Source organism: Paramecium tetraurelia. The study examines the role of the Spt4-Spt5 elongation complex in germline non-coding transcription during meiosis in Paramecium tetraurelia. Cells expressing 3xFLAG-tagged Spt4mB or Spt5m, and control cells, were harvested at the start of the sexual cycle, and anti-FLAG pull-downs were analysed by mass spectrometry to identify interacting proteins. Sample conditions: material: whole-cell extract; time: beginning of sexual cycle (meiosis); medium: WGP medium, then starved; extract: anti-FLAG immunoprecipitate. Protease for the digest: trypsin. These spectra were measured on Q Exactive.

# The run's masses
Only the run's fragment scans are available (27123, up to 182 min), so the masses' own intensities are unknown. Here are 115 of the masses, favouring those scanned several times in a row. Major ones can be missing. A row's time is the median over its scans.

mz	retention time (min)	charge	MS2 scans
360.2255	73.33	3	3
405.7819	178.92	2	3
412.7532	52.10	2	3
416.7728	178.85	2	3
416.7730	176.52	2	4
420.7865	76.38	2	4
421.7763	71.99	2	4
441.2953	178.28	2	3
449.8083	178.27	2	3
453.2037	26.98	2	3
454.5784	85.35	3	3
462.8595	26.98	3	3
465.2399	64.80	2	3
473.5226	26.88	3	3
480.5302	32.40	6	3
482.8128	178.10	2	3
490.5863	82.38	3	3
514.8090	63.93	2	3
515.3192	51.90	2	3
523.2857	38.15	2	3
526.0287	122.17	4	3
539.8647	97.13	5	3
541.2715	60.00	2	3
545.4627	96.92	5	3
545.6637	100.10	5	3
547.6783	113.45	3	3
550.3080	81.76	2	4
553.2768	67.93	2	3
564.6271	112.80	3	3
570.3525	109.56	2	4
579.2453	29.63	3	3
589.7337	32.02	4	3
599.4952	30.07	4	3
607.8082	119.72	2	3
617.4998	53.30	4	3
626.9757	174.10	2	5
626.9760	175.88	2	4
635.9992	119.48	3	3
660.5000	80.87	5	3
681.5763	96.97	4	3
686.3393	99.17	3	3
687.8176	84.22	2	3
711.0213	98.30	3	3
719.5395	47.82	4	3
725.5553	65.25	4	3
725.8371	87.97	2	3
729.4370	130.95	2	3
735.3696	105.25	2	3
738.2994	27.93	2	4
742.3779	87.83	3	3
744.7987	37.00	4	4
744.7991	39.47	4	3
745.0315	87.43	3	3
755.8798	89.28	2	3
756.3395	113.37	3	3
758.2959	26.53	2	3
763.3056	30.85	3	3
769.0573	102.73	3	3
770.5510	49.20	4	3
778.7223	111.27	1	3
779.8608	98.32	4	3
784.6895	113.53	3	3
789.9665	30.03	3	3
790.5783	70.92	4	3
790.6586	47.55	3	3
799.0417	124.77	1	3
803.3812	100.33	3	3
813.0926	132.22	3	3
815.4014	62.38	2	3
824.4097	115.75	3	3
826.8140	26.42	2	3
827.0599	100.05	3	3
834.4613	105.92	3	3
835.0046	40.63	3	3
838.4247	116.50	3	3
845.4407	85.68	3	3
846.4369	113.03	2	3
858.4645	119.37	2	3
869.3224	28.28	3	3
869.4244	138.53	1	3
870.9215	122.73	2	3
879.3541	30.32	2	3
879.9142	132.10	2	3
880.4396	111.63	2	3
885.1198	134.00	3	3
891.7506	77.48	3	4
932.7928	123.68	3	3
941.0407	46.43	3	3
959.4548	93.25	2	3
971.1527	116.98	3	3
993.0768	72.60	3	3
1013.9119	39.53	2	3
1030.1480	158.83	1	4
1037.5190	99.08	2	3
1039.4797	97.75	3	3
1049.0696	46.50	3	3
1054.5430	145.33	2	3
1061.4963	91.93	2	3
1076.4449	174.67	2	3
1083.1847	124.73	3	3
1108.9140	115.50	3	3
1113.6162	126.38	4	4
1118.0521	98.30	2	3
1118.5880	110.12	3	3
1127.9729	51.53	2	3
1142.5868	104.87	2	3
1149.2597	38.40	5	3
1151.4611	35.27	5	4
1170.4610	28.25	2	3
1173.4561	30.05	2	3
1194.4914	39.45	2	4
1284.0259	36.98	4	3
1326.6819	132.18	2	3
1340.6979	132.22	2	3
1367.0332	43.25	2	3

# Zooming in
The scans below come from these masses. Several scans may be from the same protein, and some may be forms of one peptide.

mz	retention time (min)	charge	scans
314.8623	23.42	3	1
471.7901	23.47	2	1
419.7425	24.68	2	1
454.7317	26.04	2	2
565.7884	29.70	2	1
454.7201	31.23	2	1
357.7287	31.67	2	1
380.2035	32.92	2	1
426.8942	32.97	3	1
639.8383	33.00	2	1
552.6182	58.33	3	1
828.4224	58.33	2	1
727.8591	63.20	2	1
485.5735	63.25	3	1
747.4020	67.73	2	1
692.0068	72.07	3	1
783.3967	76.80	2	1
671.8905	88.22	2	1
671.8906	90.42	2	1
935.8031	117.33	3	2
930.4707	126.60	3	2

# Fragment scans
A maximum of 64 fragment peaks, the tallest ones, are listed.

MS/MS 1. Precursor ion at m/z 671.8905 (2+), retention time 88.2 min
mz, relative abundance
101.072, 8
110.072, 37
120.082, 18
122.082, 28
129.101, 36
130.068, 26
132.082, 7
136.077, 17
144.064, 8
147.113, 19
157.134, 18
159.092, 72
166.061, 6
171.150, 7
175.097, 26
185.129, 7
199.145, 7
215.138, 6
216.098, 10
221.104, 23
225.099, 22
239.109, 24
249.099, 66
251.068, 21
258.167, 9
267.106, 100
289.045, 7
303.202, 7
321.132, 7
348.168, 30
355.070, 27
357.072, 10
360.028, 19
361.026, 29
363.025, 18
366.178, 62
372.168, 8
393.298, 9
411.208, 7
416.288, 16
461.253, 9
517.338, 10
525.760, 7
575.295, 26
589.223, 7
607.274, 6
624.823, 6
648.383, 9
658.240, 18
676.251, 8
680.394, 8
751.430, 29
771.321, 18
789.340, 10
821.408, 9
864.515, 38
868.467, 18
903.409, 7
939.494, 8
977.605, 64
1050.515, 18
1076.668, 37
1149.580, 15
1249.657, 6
Possible peptides:
  EHVLLAYTLGVK [very strong, 99%]
Peaks accounted for: y1 = 147.113, y3 = 303.202, y4 = 416.288, y5 = 517.338, y6 = 680.394, y7 = 751.430, y8 = 864.515, y9 = 977.605, y10 = 1076.668, b2 = 267.106, b3 = 366.178, y1-H2O = 129.101, b2-H2O = 249.099, b3-H2O = 348.168, b4-H2O = 461.253, a2 = 239.109, int. LA-CO = 157.134, int. LA = 185.129, int. TL = 215.138, immonium H = 110.072, immonium Y = 136.077

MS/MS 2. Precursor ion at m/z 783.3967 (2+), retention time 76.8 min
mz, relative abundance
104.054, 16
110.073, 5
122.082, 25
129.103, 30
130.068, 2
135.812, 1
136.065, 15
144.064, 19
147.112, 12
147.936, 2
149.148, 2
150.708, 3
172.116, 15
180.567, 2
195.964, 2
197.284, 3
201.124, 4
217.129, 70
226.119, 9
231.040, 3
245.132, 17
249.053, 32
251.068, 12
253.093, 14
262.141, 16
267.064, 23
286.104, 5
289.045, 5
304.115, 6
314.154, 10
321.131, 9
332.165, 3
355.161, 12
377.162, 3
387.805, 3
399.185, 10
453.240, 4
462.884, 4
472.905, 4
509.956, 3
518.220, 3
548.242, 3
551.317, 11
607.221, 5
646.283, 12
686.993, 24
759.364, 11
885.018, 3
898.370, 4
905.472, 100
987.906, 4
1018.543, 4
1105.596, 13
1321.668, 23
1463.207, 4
Possible peptides:
  MISESLPQEYQIK [very strong, 99%]
Peaks accounted for: y1 = 147.112, y4 = 551.317, y7 = 905.472, y7 2+ = 453.240, y8 = 1018.543, y9 = 1105.596, y11 = 1321.668, b2 = 245.132, b3 = 332.165, b5 = 548.242, y1-H2O = 129.103, b3-H2O = 314.154, int. SES-H2O = 286.104, int. SES = 304.115, int. PQE = 355.161, int. PQEYQ = 646.283, int. PQEYQI = 759.364, immonium M = 104.054

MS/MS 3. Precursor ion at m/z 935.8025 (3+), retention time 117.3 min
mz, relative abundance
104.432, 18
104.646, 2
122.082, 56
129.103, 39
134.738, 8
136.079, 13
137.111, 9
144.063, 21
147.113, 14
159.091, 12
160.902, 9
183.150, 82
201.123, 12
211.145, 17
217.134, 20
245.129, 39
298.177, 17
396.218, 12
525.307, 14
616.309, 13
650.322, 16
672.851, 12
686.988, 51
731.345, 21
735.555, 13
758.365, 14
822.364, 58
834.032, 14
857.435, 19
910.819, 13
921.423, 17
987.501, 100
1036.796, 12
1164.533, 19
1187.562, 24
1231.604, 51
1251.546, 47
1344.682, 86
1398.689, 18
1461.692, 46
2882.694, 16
Possible peptides:
  KVGYNPDNVPFIPISGWVGDNM(ox)LEK [strong, 90%]
Peaks accounted for: y1 = 147.113, y5 = 650.322, y7 = 822.364, y8 = 921.423, y10 = 1164.533, y11 = 1251.546, y13 = 1461.692, y13 2+ = 731.345, b9 = 987.501, b11 = 1231.604, b11 2+ = 616.309, b12 = 1344.682, b12 2+ = 672.851, y1-H2O = 129.103, y7-CH4SO = 758.365, y8-CH4SO = 857.435, y11-CH4SO = 1187.562, b2-NH3 = 211.145, int. IS = 201.123, int. PF-CO = 217.134, int. PF = 245.129, int. PIS = 298.177, immonium Y = 136.079, immonium W = 159.091

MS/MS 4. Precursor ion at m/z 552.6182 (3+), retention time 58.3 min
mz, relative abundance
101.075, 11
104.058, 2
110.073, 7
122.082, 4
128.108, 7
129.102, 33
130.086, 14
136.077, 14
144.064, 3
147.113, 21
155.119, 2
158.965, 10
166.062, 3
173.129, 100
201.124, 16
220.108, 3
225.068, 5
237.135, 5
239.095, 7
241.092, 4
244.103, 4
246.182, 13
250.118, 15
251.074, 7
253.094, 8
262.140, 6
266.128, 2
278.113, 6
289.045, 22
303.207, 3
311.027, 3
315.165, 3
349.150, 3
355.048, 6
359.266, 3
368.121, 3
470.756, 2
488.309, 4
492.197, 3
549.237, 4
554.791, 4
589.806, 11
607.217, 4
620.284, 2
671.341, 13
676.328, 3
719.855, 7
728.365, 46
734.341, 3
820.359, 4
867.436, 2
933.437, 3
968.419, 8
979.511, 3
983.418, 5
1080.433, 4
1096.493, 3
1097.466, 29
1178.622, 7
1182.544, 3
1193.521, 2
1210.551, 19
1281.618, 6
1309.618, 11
Possible peptides:
  TVNYAQGRYDEIVK [very strong, 99%]
Peaks accounted for: y1 = 147.113, y2 = 246.182, y3 = 359.266, y4 = 488.309, y8 = 979.511, y10 = 1178.622, y10 2+ = 589.806, y11 2+ = 671.341, y12 2+ = 728.365, b2 = 201.124, b3 = 315.165, b7 = 734.341, y1-H2O = 129.102, y1-NH3 = 130.086, y12-NH3 2+ = 719.855, a2 = 173.129, int. NY-CO = 250.118, int. NY = 278.113, int. NYA = 349.150, immonium Y = 136.077

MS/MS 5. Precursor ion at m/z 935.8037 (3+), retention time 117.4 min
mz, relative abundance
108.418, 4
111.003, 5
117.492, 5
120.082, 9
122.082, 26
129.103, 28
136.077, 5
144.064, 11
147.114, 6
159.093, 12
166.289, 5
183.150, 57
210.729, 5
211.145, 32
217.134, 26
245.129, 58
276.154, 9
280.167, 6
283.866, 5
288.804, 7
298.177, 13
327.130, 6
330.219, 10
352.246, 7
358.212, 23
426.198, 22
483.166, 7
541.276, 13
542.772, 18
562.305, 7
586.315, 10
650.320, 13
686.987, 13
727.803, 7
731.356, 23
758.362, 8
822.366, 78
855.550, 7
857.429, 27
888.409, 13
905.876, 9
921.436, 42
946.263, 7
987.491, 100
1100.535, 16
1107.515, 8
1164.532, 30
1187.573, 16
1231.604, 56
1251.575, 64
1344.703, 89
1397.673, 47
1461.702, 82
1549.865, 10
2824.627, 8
The same precursor as scan 3 and at about the same time. Recurring here: scan 3's b12, y1, y5, y7, y8, y10, y13 and y13 2+.
Possible peptides:
  KVGYNPDNVPFIPISGWVGDNM(ox)LEK [very strong, 99%]
Peaks accounted for: y1 = 147.114, y2 = 276.154, y5 = 650.320, y7 = 822.366, y8 = 921.436, y9 = 1107.515, y10 = 1164.532, y11 = 1251.575, y13 = 1461.702, y13 2+ = 731.356, b5 = 562.305, b8 = 888.409, b9 = 987.491, b10 2+ = 542.772, b11 = 1231.604, b12 = 1344.703, y1-H2O = 129.103, y10-CH4SO = 1100.535, y11-CH4SO = 1187.573, b2-NH3 = 211.145, int. PF-CO = 217.134, int. PF = 245.129, int. PIS-H2O = 280.167, int. PIS = 298.177, int. NPD = 327.130, int. PFI = 358.212, int. PDNV = 426.198, int. PISGW = 541.276, immonium F = 120.082, immonium Y = 136.077, immonium W = 159.093

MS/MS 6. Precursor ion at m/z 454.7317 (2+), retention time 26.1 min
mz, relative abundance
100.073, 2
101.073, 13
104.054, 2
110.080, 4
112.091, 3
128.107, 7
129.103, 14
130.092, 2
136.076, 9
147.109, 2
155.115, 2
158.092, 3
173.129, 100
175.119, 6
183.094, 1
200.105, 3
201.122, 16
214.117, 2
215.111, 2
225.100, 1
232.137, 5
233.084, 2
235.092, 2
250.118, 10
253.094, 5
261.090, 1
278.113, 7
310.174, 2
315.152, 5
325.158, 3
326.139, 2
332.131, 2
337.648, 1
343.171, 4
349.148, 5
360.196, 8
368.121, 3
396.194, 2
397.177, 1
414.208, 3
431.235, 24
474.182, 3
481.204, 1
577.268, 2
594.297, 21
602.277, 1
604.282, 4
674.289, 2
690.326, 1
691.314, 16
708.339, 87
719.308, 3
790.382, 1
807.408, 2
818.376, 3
Possible peptides:
  TVNYAQGR [very strong, 99%]
Peaks accounted for: y1 = 175.119, y2 = 232.137, y3 = 360.196, y4 = 431.235, y5 = 594.297, y6 = 708.339, y7 = 807.408, b2 = 201.122, y1-NH3 = 158.092, y2-NH3 = 215.111, y3-NH3 = 343.171, y4-NH3 = 414.208, y5-NH3 = 577.268, y6-NH3 = 691.314, y7-NH3 = 790.382, a2 = 173.129, int. VN = 214.117, int. NY-CO = 250.118, int. NY = 278.113, int. NYA = 349.148, immonium Y = 136.076

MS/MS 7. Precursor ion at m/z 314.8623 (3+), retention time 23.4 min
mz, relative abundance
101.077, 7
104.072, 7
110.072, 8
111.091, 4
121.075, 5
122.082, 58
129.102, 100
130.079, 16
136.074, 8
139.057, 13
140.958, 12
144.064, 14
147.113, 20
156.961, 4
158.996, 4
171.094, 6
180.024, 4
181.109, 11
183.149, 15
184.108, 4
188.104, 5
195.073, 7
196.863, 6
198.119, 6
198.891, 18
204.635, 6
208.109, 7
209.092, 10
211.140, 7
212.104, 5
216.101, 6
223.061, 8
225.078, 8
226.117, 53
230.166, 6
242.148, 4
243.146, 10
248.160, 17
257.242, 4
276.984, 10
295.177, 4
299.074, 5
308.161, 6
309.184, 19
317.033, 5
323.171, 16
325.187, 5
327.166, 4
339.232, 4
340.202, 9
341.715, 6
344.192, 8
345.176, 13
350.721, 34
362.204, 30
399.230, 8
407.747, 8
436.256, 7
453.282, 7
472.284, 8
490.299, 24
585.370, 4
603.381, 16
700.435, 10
Possible peptides:
  KNPLKNTK [very strong, 99%]
Peaks accounted for: y1 = 147.113, y2 = 248.160, y3 = 362.204, y4 = 490.299, y5 = 603.381, y6 = 700.435, y6 2+ = 350.721, y7 2+ = 407.747, b2 = 243.146, b3 = 340.202, b4 = 453.282, y1-H2O = 129.102, y3-H2O = 344.192, y3-NH3 = 345.176, y4-H2O = 472.284, y5-H2O = 585.370, y6-H2O 2+ = 341.715, y7-NH3 2+ = 399.230, b2-NH3 = 226.117, b3-NH3 = 323.171, b4-NH3 = 436.256, precursor-NH3 3+ = 309.184, int. NP-CO = 184.108, int. NP = 212.104, int. NPL = 325.187

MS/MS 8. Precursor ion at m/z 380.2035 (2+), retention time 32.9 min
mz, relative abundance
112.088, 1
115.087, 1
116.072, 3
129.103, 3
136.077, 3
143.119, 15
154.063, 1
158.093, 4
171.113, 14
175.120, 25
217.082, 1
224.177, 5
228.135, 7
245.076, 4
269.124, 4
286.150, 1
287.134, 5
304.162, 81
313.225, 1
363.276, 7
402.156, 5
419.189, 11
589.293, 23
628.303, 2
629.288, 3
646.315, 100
Possible peptides:
  LGGIDER [very strong, 99%]
Peaks accounted for: y1 = 175.120, y2 = 304.162, y3 = 419.189, y5 = 589.293, y6 = 646.315, b2 = 171.113, b3 = 228.135, y1-NH3 = 158.093, y2-H2O = 286.150, y2-NH3 = 287.134, y6-H2O = 628.303, y6-NH3 = 629.288, a2 = 143.119, int. DE-CO = 217.082, int. DE = 245.076, immonium R-NH3 = 112.088

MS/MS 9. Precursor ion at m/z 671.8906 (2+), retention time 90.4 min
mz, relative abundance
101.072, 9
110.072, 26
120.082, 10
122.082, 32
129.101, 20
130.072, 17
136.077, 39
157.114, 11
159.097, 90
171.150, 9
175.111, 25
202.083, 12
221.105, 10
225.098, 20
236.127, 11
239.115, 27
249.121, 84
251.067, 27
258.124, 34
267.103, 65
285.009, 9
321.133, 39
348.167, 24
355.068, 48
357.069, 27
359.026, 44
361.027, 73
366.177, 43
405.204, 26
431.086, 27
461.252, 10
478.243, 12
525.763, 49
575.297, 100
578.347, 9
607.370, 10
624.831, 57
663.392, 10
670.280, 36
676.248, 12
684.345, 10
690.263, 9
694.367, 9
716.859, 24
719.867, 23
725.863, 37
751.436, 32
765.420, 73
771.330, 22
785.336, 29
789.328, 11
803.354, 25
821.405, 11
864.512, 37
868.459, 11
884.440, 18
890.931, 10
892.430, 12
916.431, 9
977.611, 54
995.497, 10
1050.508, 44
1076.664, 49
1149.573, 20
The same precursor as scan 1, but 2 min later. The peaks in common include that scan's b2, b3, y7, y8, y9 and y10.
Possible peptides:
  EHVLLAYTLGVK [very strong, 99%]
Peaks accounted for: y7 = 751.436, y8 = 864.512, y9 = 977.611, y10 = 1076.664, y11 2+ = 607.370, b2 = 267.103, b3 = 366.177, b6 = 663.392, y1-H2O = 129.101, b3-H2O = 348.167, b4-H2O = 461.252, a2 = 239.115, immonium H = 110.072, immonium Y = 136.077

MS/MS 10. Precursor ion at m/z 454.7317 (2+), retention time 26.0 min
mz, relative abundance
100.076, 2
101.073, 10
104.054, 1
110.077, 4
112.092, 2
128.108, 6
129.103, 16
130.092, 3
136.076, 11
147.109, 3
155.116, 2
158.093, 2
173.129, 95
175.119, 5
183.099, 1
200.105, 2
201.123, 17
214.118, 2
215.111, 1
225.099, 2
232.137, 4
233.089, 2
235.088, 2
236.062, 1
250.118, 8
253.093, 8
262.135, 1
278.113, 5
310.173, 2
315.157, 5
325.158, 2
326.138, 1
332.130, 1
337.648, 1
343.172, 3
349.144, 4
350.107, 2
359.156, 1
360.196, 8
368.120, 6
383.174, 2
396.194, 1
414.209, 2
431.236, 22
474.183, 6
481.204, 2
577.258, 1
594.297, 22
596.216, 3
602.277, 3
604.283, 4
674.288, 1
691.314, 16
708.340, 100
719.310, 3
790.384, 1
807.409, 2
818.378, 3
The same precursor as scan 6 and at about the same time. Shared peaks include that scan's b2, y1, y2, y3, y4, y5, y6 and y7.
Possible peptides:
  TVNYAQGR [very strong, 99%]
Peaks accounted for: y1 = 175.119, y2 = 232.137, y3 = 360.196, y4 = 431.236, y5 = 594.297, y6 = 708.340, y7 = 807.409, b2 = 201.123, y1-NH3 = 158.093, y2-NH3 = 215.111, y3-NH3 = 343.172, y4-NH3 = 414.209, y6-NH3 = 691.314, y7-NH3 = 790.384, a2 = 173.129, int. VN = 214.118, int. NY-CO = 250.118, int. NY = 278.113, immonium Y = 136.076

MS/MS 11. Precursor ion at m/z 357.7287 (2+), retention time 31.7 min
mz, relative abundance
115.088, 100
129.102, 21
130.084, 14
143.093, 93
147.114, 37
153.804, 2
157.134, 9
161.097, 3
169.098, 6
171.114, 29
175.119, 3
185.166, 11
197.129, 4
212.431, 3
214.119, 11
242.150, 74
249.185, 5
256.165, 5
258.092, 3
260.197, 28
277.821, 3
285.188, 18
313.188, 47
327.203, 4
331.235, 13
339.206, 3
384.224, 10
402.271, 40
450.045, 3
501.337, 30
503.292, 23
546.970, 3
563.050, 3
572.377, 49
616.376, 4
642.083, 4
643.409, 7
Possible peptides:
  AAAVAAIK [very strong, 99%]
Peaks accounted for: y1 = 147.114, y2 = 260.197, y3 = 331.235, y4 = 402.271, y5 = 501.337, y6 = 572.377, y7 = 643.409, b3 = 214.119, b4 = 313.188, b5 = 384.224, y1-H2O = 129.102, y1-NH3 = 130.084, a2 = 115.088, int. AV = 171.114, int. AAV = 242.150, int. AAI = 256.165

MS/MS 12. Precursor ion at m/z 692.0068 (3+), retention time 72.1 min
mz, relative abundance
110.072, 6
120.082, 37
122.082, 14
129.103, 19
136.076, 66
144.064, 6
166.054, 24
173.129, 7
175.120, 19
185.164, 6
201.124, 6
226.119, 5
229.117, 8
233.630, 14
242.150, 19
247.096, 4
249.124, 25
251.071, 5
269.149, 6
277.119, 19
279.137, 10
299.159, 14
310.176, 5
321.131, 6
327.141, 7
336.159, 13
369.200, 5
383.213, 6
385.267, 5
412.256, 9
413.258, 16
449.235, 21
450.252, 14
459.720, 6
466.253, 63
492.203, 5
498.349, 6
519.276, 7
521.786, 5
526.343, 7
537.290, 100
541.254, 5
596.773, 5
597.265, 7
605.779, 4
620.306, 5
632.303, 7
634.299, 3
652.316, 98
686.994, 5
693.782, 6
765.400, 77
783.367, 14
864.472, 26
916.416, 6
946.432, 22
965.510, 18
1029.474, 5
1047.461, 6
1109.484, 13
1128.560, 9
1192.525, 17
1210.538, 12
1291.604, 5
Possible peptides:
  FETNKYYYTVIDAPGHR [very strong, 99%]
Peaks accounted for: y1 = 175.120, y3 = 369.200, y4 = 466.253, y4 2+ = 233.630, y5 = 537.290, y5 2+ = 269.149, y6 = 652.316, y7 = 765.400, y8 = 864.472, y9 = 965.510, b2 = 277.119, b4 = 492.203, b5 = 620.306, b6 = 783.367, b7 = 946.432, b8 = 1109.484, b9 = 1210.538, b9 2+ = 605.779, y6-H2O = 634.299, b9-H2O = 1192.525, b9-H2O 2+ = 596.773, b9-NH3 2+ = 597.265, b10-H2O = 1291.604, a2 = 249.124, int. TV-CO = 173.129, int. TV = 201.124, int. APG = 226.119, int. ID = 229.117, immonium H = 110.072, immonium F = 120.082, immonium Y = 136.076

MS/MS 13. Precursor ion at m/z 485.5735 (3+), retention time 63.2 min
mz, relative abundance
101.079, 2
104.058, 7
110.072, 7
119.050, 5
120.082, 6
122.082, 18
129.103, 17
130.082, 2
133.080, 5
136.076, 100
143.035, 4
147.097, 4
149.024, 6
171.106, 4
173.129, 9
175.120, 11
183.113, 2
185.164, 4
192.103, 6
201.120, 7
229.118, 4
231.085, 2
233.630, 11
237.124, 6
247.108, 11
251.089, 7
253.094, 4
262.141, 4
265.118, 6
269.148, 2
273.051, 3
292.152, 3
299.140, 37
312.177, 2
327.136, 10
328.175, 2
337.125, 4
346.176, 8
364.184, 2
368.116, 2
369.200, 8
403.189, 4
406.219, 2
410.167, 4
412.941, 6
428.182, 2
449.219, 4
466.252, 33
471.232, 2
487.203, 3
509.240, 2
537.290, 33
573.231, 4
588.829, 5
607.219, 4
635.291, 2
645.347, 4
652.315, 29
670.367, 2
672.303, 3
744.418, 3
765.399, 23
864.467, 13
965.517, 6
Against scan 12, this peptide measures about 619.30 Da lighter. Recurring here: scan 12's y4, y4 2+, y5, y5 2+, y6, y7, y8 and y9. Moved by the same mass: that scan's b7 to 327.136 (b2 here).
Possible peptides:
  YYYTVIDAPGHR [very strong, 99%]
Peaks accounted for: y1 = 175.120, y2 = 312.177, y3 = 369.200, y4 = 466.252, y4 2+ = 233.630, y5 = 537.290, y5 2+ = 269.148, y6 = 652.315, y7 = 765.399, y8 = 864.467, y9 = 965.517, b2 = 327.136, y6-NH3 = 635.291, b4-H2O = 573.231, b5-H2O = 672.303, a2 = 299.140, int. ID = 229.118, int. YT-CO = 237.124, int. YT-H2O = 247.108, int. YT = 265.118, int. YTV-H2O = 346.176, int. YTV = 364.184, int. YYT = 428.182, immonium H = 110.072, immonium Y = 136.076

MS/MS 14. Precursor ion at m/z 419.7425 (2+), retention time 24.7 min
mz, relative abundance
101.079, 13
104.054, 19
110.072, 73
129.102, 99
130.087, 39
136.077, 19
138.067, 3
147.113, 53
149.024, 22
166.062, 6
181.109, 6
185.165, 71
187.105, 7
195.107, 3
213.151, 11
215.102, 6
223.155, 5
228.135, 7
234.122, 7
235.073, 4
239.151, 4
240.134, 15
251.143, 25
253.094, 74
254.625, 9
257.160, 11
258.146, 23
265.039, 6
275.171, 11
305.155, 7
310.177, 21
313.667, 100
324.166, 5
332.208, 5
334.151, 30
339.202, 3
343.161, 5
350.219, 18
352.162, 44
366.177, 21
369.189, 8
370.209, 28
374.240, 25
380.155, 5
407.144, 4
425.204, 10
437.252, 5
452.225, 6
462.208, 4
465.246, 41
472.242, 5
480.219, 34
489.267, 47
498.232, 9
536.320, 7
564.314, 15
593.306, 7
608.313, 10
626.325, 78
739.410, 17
Possible peptides:
  VLHDVQK [very strong, 99%]
Peaks accounted for: y1 = 147.113, y2 = 275.171, y3 = 374.240, y4 = 489.267, y5 = 626.325, y5 2+ = 313.667, y6 = 739.410, y6 2+ = 370.209, b3 = 350.219, b4 = 465.246, b5 = 564.314, y1-H2O = 129.102, y1-NH3 = 130.087, y2-H2O = 257.160, y2-NH3 = 258.146, y4-NH3 = 472.242, y5-H2O = 608.313, y5-NH3 2+ = 305.155, b3-H2O = 332.208, a2 = 185.165, a4 = 437.252, a5 = 536.320, int. DV = 215.102, int. VQ = 228.135, int. HD = 253.094, int. DVQ = 343.161, int. HDV = 352.162, int. LHD = 366.177, int. HDVQ = 480.219, immonium H = 110.072

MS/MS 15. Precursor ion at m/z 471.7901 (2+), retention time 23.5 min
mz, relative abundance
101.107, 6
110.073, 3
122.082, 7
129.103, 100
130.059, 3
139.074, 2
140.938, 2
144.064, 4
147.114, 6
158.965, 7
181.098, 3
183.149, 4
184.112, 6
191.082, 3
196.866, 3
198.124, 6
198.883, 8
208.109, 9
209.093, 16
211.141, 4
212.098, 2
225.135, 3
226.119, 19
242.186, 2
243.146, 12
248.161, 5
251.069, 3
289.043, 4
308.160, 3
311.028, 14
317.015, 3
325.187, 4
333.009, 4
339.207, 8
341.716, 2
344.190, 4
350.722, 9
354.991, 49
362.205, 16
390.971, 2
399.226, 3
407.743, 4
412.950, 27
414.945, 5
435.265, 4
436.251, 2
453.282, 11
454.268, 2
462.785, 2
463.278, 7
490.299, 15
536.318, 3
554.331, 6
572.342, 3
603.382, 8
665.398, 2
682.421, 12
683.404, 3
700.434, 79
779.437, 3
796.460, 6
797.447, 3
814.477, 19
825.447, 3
Same neutral mass as scan 7, in a different charge state and at about the same time. The peaks in common include scan 7's y1, y2, y3, y4, y5, y6, y6 2+ and y7 2+.
Possible peptides:
  KNPLKNTK [very strong, 99%]
Peaks accounted for: y1 = 147.114, y2 = 248.161, y3 = 362.205, y4 = 490.299, y5 = 603.382, y6 = 700.434, y6 2+ = 350.722, y7 = 814.477, y7 2+ = 407.743, b2 = 243.146, b4 = 453.282, b7 = 796.460, y1-H2O = 129.103, y3-H2O = 344.190, y6-H2O = 682.421, y6-NH3 = 683.404, y6-H2O 2+ = 341.716, y7-NH3 = 797.447, y7-NH3 2+ = 399.226, b2-H2O = 225.135, b2-NH3 = 226.119, b4-NH3 = 436.251, b6-H2O 2+ = 339.207, b7-NH3 = 779.437, a1 = 101.107, precursor-H2O 2+ = 462.785, precursor-NH3 2+ = 463.278, int. LK = 242.186, int. NPL = 325.187, int. PLKNT = 554.331

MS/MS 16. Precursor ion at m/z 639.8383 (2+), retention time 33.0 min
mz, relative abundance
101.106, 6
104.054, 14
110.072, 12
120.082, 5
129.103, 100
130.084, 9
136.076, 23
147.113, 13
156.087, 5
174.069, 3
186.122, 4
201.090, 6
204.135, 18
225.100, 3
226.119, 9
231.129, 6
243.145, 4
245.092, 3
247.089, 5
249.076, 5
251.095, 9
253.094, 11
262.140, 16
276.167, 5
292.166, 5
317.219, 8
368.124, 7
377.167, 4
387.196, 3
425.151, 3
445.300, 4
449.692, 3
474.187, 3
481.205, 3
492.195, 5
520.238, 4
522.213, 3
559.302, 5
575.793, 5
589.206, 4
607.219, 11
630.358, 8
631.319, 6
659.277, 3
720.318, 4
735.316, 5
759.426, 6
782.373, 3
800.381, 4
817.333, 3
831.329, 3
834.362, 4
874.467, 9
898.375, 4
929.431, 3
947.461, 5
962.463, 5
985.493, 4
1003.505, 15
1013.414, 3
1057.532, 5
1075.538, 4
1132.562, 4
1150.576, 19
Possible peptides:
  KFEDEANKLGK [very strong, 99%]
Peaks accounted for: y1 = 147.113, y2 = 204.135, y3 = 317.219, y7 = 759.426, y8 = 874.467, y9 = 1003.505, y10 = 1150.576, y10 2+ = 575.793, b2 = 276.167, b4 = 520.238, b6 = 720.318, b7 = 834.362, b8 = 962.463, b9 = 1075.538, b10 = 1132.562, y1-H2O = 129.103, y1-NH3 = 130.084, y2-H2O = 186.122, y9-H2O = 985.493, b3-H2O = 387.196, b7-NH3 = 817.333, b9-H2O = 1057.532, a1 = 101.106, precursor-NH3 2+ = 631.319, immonium F = 120.082

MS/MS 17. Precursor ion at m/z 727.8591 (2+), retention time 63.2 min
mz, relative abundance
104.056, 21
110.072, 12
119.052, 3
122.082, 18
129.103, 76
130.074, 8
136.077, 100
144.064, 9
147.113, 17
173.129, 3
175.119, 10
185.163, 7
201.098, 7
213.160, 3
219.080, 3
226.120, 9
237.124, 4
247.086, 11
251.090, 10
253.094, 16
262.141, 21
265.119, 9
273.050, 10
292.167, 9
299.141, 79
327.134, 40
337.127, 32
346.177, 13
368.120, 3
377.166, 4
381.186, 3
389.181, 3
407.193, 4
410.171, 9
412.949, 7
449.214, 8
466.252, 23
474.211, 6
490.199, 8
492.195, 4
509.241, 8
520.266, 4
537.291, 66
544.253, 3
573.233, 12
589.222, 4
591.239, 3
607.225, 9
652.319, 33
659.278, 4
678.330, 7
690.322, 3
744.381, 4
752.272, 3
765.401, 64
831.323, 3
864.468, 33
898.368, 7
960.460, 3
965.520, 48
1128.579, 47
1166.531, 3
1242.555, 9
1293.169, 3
The same neutral mass as scan 13, at another charge and at about the same time. Shared peaks include that scan's b2, y1, y4, y5, y6, y7, y8 and y9.
Possible peptides:
  YYYTVIDAPGHR [very strong, 99%]
Peaks accounted for: y1 = 175.119, y4 = 466.252, y5 = 537.291, y6 = 652.319, y7 = 765.401, y8 = 864.468, y9 = 965.520, y10 = 1128.579, b2 = 327.134, b3 = 490.199, b4 = 591.239, b5 = 690.322, y5-NH3 = 520.266, b4-H2O = 573.233, a2 = 299.141, int. VI = 213.160, int. APG = 226.120, int. YT-CO = 237.124, int. YT = 265.119, immonium H = 110.072, immonium Y = 136.077

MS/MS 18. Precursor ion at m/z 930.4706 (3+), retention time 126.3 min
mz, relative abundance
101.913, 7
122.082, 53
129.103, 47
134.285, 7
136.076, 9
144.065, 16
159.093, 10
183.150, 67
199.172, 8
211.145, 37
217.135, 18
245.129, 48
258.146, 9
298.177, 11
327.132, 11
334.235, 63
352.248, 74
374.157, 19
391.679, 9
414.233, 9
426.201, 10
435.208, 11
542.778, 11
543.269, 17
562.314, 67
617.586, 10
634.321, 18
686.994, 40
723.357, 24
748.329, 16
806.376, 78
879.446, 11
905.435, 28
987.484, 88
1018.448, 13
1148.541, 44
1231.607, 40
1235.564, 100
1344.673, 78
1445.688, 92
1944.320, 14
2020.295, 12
Against scan 3, this peptide measures about 16.00 Da lighter. The peaks in common include that scan's b9, b11 and b12. Shifted by that mass: that scan's y5 to 634.321, y7 to 806.376, y8 to 905.435, y10 to 1148.541, y11 to 1235.564.
Possible peptides:
  KVGYNPDNVPFIPISGWVGDNMLEK [strong, 90%]
Peaks accounted for: y5 = 634.321, y7 = 806.376, y8 = 905.435, y10 = 1148.541, y11 = 1235.564, y13 = 1445.688, y13 2+ = 723.357, b9 = 987.484, b10 2+ = 542.778, b11 = 1231.607, b12 = 1344.673, y1-H2O = 129.103, y2-H2O = 258.146, b2-NH3 = 211.145, int. PF-CO = 217.135, int. PF = 245.129, int. PIS = 298.177, int. NPD = 327.132, int. PDNV = 426.201, immonium Y = 136.076, immonium W = 159.093

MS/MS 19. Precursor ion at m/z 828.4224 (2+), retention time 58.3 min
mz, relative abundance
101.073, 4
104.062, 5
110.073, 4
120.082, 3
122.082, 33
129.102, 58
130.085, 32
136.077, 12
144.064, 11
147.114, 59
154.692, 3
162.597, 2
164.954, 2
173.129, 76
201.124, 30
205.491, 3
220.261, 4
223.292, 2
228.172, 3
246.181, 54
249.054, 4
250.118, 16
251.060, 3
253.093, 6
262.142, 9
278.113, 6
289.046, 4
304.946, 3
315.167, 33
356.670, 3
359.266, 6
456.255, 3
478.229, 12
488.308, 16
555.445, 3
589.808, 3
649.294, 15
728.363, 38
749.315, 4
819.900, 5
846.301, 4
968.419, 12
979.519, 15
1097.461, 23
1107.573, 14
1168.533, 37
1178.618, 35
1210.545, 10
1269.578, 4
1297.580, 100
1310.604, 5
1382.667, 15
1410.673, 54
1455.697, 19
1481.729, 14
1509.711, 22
The same neutral mass as scan 4, at another charge and at about the same time. The peaks in common include scan 4's y1, y2, y3, y4, y8, y10, y10 2+ and y12 2+.
Possible peptides:
  TVNYAQGRYDEIVK [very strong, 99%]
Peaks accounted for: y1 = 147.114, y2 = 246.181, y3 = 359.266, y4 = 488.308, y8 = 979.519, y9 = 1107.573, y10 = 1178.618, y10 2+ = 589.808, y12 2+ = 728.363, b2 = 201.124, b3 = 315.167, b4 = 478.229, b10 = 1168.533, b11 = 1297.580, b11 2+ = 649.294, b12 = 1410.673, b13 = 1509.711, y1-H2O = 129.102, y1-NH3 = 130.085, y2-H2O = 228.172, a2 = 173.129, a11 = 1269.578, a12 = 1382.667, a13 = 1481.729, precursor-NH3 2+ = 819.900, int. NY-CO = 250.118, int. NY = 278.113, immonium Y = 136.077

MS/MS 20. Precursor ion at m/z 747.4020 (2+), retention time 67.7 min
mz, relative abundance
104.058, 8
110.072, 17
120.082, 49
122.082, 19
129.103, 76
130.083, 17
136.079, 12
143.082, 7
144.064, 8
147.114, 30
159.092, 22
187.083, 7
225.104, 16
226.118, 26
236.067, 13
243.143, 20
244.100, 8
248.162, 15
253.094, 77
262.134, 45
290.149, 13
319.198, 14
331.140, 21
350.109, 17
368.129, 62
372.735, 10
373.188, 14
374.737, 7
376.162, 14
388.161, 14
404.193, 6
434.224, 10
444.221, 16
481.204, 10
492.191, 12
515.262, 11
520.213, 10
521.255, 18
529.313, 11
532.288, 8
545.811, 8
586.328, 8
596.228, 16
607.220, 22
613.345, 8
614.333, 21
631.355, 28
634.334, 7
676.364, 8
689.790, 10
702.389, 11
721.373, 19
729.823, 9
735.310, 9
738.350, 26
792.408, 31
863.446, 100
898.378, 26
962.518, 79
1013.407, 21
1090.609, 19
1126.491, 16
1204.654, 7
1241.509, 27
Possible peptides:
  AAFNKVAASLSDATK [very strong, 99%]
Peaks accounted for: y1 = 147.114, y2 = 248.162, y3 = 319.198, y4 = 434.224, y5 = 521.255, y6 = 634.334, y7 = 721.373, y8 = 792.408, y9 = 863.446, y10 = 962.518, y11 = 1090.609, y11 2+ = 545.811, y12 = 1204.654, y13 2+ = 676.364, b2 = 143.082, b3 = 290.149, b4 = 404.193, b5 = 532.288, b6 = 631.355, b7 = 702.389, y1-H2O = 129.103, b5-NH3 = 515.262, b6-H2O = 613.345, b6-NH3 = 614.333, immonium F = 120.082

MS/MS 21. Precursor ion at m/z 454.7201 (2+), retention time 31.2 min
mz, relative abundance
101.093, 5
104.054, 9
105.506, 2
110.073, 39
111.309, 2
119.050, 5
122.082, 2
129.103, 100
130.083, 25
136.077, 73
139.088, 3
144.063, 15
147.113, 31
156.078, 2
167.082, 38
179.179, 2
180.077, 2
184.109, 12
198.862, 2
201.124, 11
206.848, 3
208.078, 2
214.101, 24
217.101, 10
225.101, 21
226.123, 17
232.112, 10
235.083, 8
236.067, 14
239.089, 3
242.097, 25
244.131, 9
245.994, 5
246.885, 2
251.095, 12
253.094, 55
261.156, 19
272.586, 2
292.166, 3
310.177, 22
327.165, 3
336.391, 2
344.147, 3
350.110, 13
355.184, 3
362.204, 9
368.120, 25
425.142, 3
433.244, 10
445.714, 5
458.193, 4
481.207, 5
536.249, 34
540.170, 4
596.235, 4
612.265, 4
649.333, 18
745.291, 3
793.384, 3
Possible peptides:
  QMICATNK [very strong, 98%]
Peaks accounted for: y1 = 147.113, y2 = 261.156, y3 = 362.204, y4 = 433.244, y5 = 536.249, y6 = 649.333, y1-H2O = 129.103, y2-NH3 = 244.131, b2-H2O = 242.097, b3-H2O = 355.184, b4-H2O = 458.193, b7-NH3 = 745.291, a2 = 232.112, precursor-H2O 2+ = 445.714, immonium M = 104.054

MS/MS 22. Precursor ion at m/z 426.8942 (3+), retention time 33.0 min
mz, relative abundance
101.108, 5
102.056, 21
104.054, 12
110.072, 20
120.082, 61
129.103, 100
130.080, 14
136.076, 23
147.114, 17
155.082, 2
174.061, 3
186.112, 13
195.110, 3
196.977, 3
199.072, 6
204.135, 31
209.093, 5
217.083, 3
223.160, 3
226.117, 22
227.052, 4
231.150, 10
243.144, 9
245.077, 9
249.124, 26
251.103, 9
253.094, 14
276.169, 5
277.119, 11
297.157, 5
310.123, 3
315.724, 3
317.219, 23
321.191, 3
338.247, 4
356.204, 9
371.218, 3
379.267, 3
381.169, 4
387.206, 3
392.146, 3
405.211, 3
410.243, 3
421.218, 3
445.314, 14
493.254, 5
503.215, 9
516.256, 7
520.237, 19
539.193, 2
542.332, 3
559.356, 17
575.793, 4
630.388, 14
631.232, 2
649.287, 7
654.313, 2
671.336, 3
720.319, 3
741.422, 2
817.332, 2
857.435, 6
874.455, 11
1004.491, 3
The same neutral mass as scan 16, in a different charge state and at about the same time. The peaks in common include that scan's b2, b4, b6, y1, y2, y3, y8 and y10 2+.
Possible peptides:
  KFEDEANKLGK [very strong, 99%]
Peaks accounted for: y1 = 147.114, y2 = 204.135, y3 = 317.219, y4 = 445.314, y4 2+ = 223.160, y5 = 559.356, y6 = 630.388, y8 = 874.455, y10 2+ = 575.793, b2 = 276.169, b3 = 405.211, b4 = 520.237, b5 = 649.287, b6 = 720.319, y1-H2O = 129.103, y5-NH3 = 542.332, y7-H2O = 741.422, y7-H2O 2+ = 371.218, y8-NH3 = 857.435, y9-H2O 2+ = 493.254, b3-H2O = 387.206, b4-NH3 = 503.215, b7-NH3 = 817.332, a1 = 101.108, precursor-NH3 3+ = 421.218, int. ED-CO = 217.083, int. NK = 243.144, int. ED = 245.077, int. FE-CO = 249.124, int. FE = 277.119, int. FED = 392.146, immonium E = 102.056, immonium F = 120.082

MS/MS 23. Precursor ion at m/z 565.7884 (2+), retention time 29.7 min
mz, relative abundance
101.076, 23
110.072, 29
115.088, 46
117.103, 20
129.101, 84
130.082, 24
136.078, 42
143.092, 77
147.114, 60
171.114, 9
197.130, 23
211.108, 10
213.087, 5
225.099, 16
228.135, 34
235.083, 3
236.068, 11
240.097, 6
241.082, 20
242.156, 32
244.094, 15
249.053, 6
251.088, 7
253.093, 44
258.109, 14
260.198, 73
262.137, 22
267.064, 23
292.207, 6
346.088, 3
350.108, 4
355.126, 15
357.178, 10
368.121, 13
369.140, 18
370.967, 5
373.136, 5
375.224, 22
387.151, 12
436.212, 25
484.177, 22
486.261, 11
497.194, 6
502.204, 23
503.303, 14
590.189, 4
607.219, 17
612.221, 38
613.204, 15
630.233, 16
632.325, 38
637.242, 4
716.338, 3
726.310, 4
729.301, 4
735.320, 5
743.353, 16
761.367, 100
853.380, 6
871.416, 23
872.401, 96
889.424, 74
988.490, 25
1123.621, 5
Possible peptides:
  AAVQEEQDIK [very strong, 99%]
Peaks accounted for: y1 = 147.114, y2 = 260.198, y3 = 375.224, y5 = 632.325, y6 = 761.367, y7 = 889.424, y8 = 988.490, y1-H2O = 129.101, y4-NH3 = 486.261, y6-H2O = 743.353, y7-H2O = 871.416, y7-NH3 = 872.401, y7-H2O 2+ = 436.212, b8-H2O = 853.380, a2 = 115.088, int. AV = 171.114, int. VQ = 228.135, int. QE-H2O = 240.097, int. QD = 244.094, int. QE = 258.109, int. EQD-H2O = 355.126, int. VQE = 357.178, int. QEE-H2O = 369.140, int. EQD = 373.136, int. QEE = 387.151

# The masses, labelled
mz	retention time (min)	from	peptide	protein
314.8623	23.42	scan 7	KNPLKNTK	Large ribosomal subunit protein uL4 (Q3SEA6)
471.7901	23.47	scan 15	KNPLKNTK	Large ribosomal subunit protein uL4 (Q3SEA6)
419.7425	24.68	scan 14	VLHDVQK	Large ribosomal subunit protein uL4 (Q3SEA6)
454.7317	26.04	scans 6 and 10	TVNYAQGR	EF-1a
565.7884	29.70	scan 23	AAVQEEQDIK	Large ribosomal subunit protein uL4 (Q3SEA6)
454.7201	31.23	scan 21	QMICATNK	EF-1a
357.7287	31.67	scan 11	AAAVAAIK	Large ribosomal subunit protein uL4 (Q3SEA6)
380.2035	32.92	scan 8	LGGIDER	EF-1a
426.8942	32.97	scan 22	KFEDEANKLGK	EF-1a
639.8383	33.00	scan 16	KFEDEANKLGK	EF-1a
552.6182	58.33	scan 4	TVNYAQGRYDEIVK	EF-1a
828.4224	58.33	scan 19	TVNYAQGRYDEIVK	EF-1a
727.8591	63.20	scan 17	YYYTVIDAPGHR	EF-1a
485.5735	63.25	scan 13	YYYTVIDAPGHR	EF-1a
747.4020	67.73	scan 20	AAFNKVAASLSDATK	Large ribosomal subunit protein uL4 (Q3SEA6)
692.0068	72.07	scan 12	FETNKYYYTVIDAPGHR	EF-1a
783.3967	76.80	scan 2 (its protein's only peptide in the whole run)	MISESLPQEYQIK	VWFA domain-containing protein (A0CK50) (rests on one peptide)
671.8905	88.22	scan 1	EHVLLAYTLGVK	EF-1a
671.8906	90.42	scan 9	EHVLLAYTLGVK	EF-1a
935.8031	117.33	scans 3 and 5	KVGYNPDNVPFIPISGWVGDNM(ox)LEK	EF-1a
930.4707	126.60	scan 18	KVGYNPDNVPFIPISGWVGDNMLEK	EF-1a

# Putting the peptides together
- Scans 1, 3, 4, 5, 6, 8, 9, 10, 12, 13, 16, 17, 18, 19, 21 and 22: 9 peptides of Elongation factor 1-alpha (EF-1a, Q9U9C6). These scans cover residues 31-37, 41-51, 80-96, 135-154, 159-172 and 180-204 of its 437 residues.
- Scans 7, 11, 14, 15, 20 and 23: 5 peptides of Large ribosomal subunit protein uL4 (GSPATT00023827001, Q3SEA6). These scans cover residues 312-326, 340-347 and 368-392 of its 406 residues.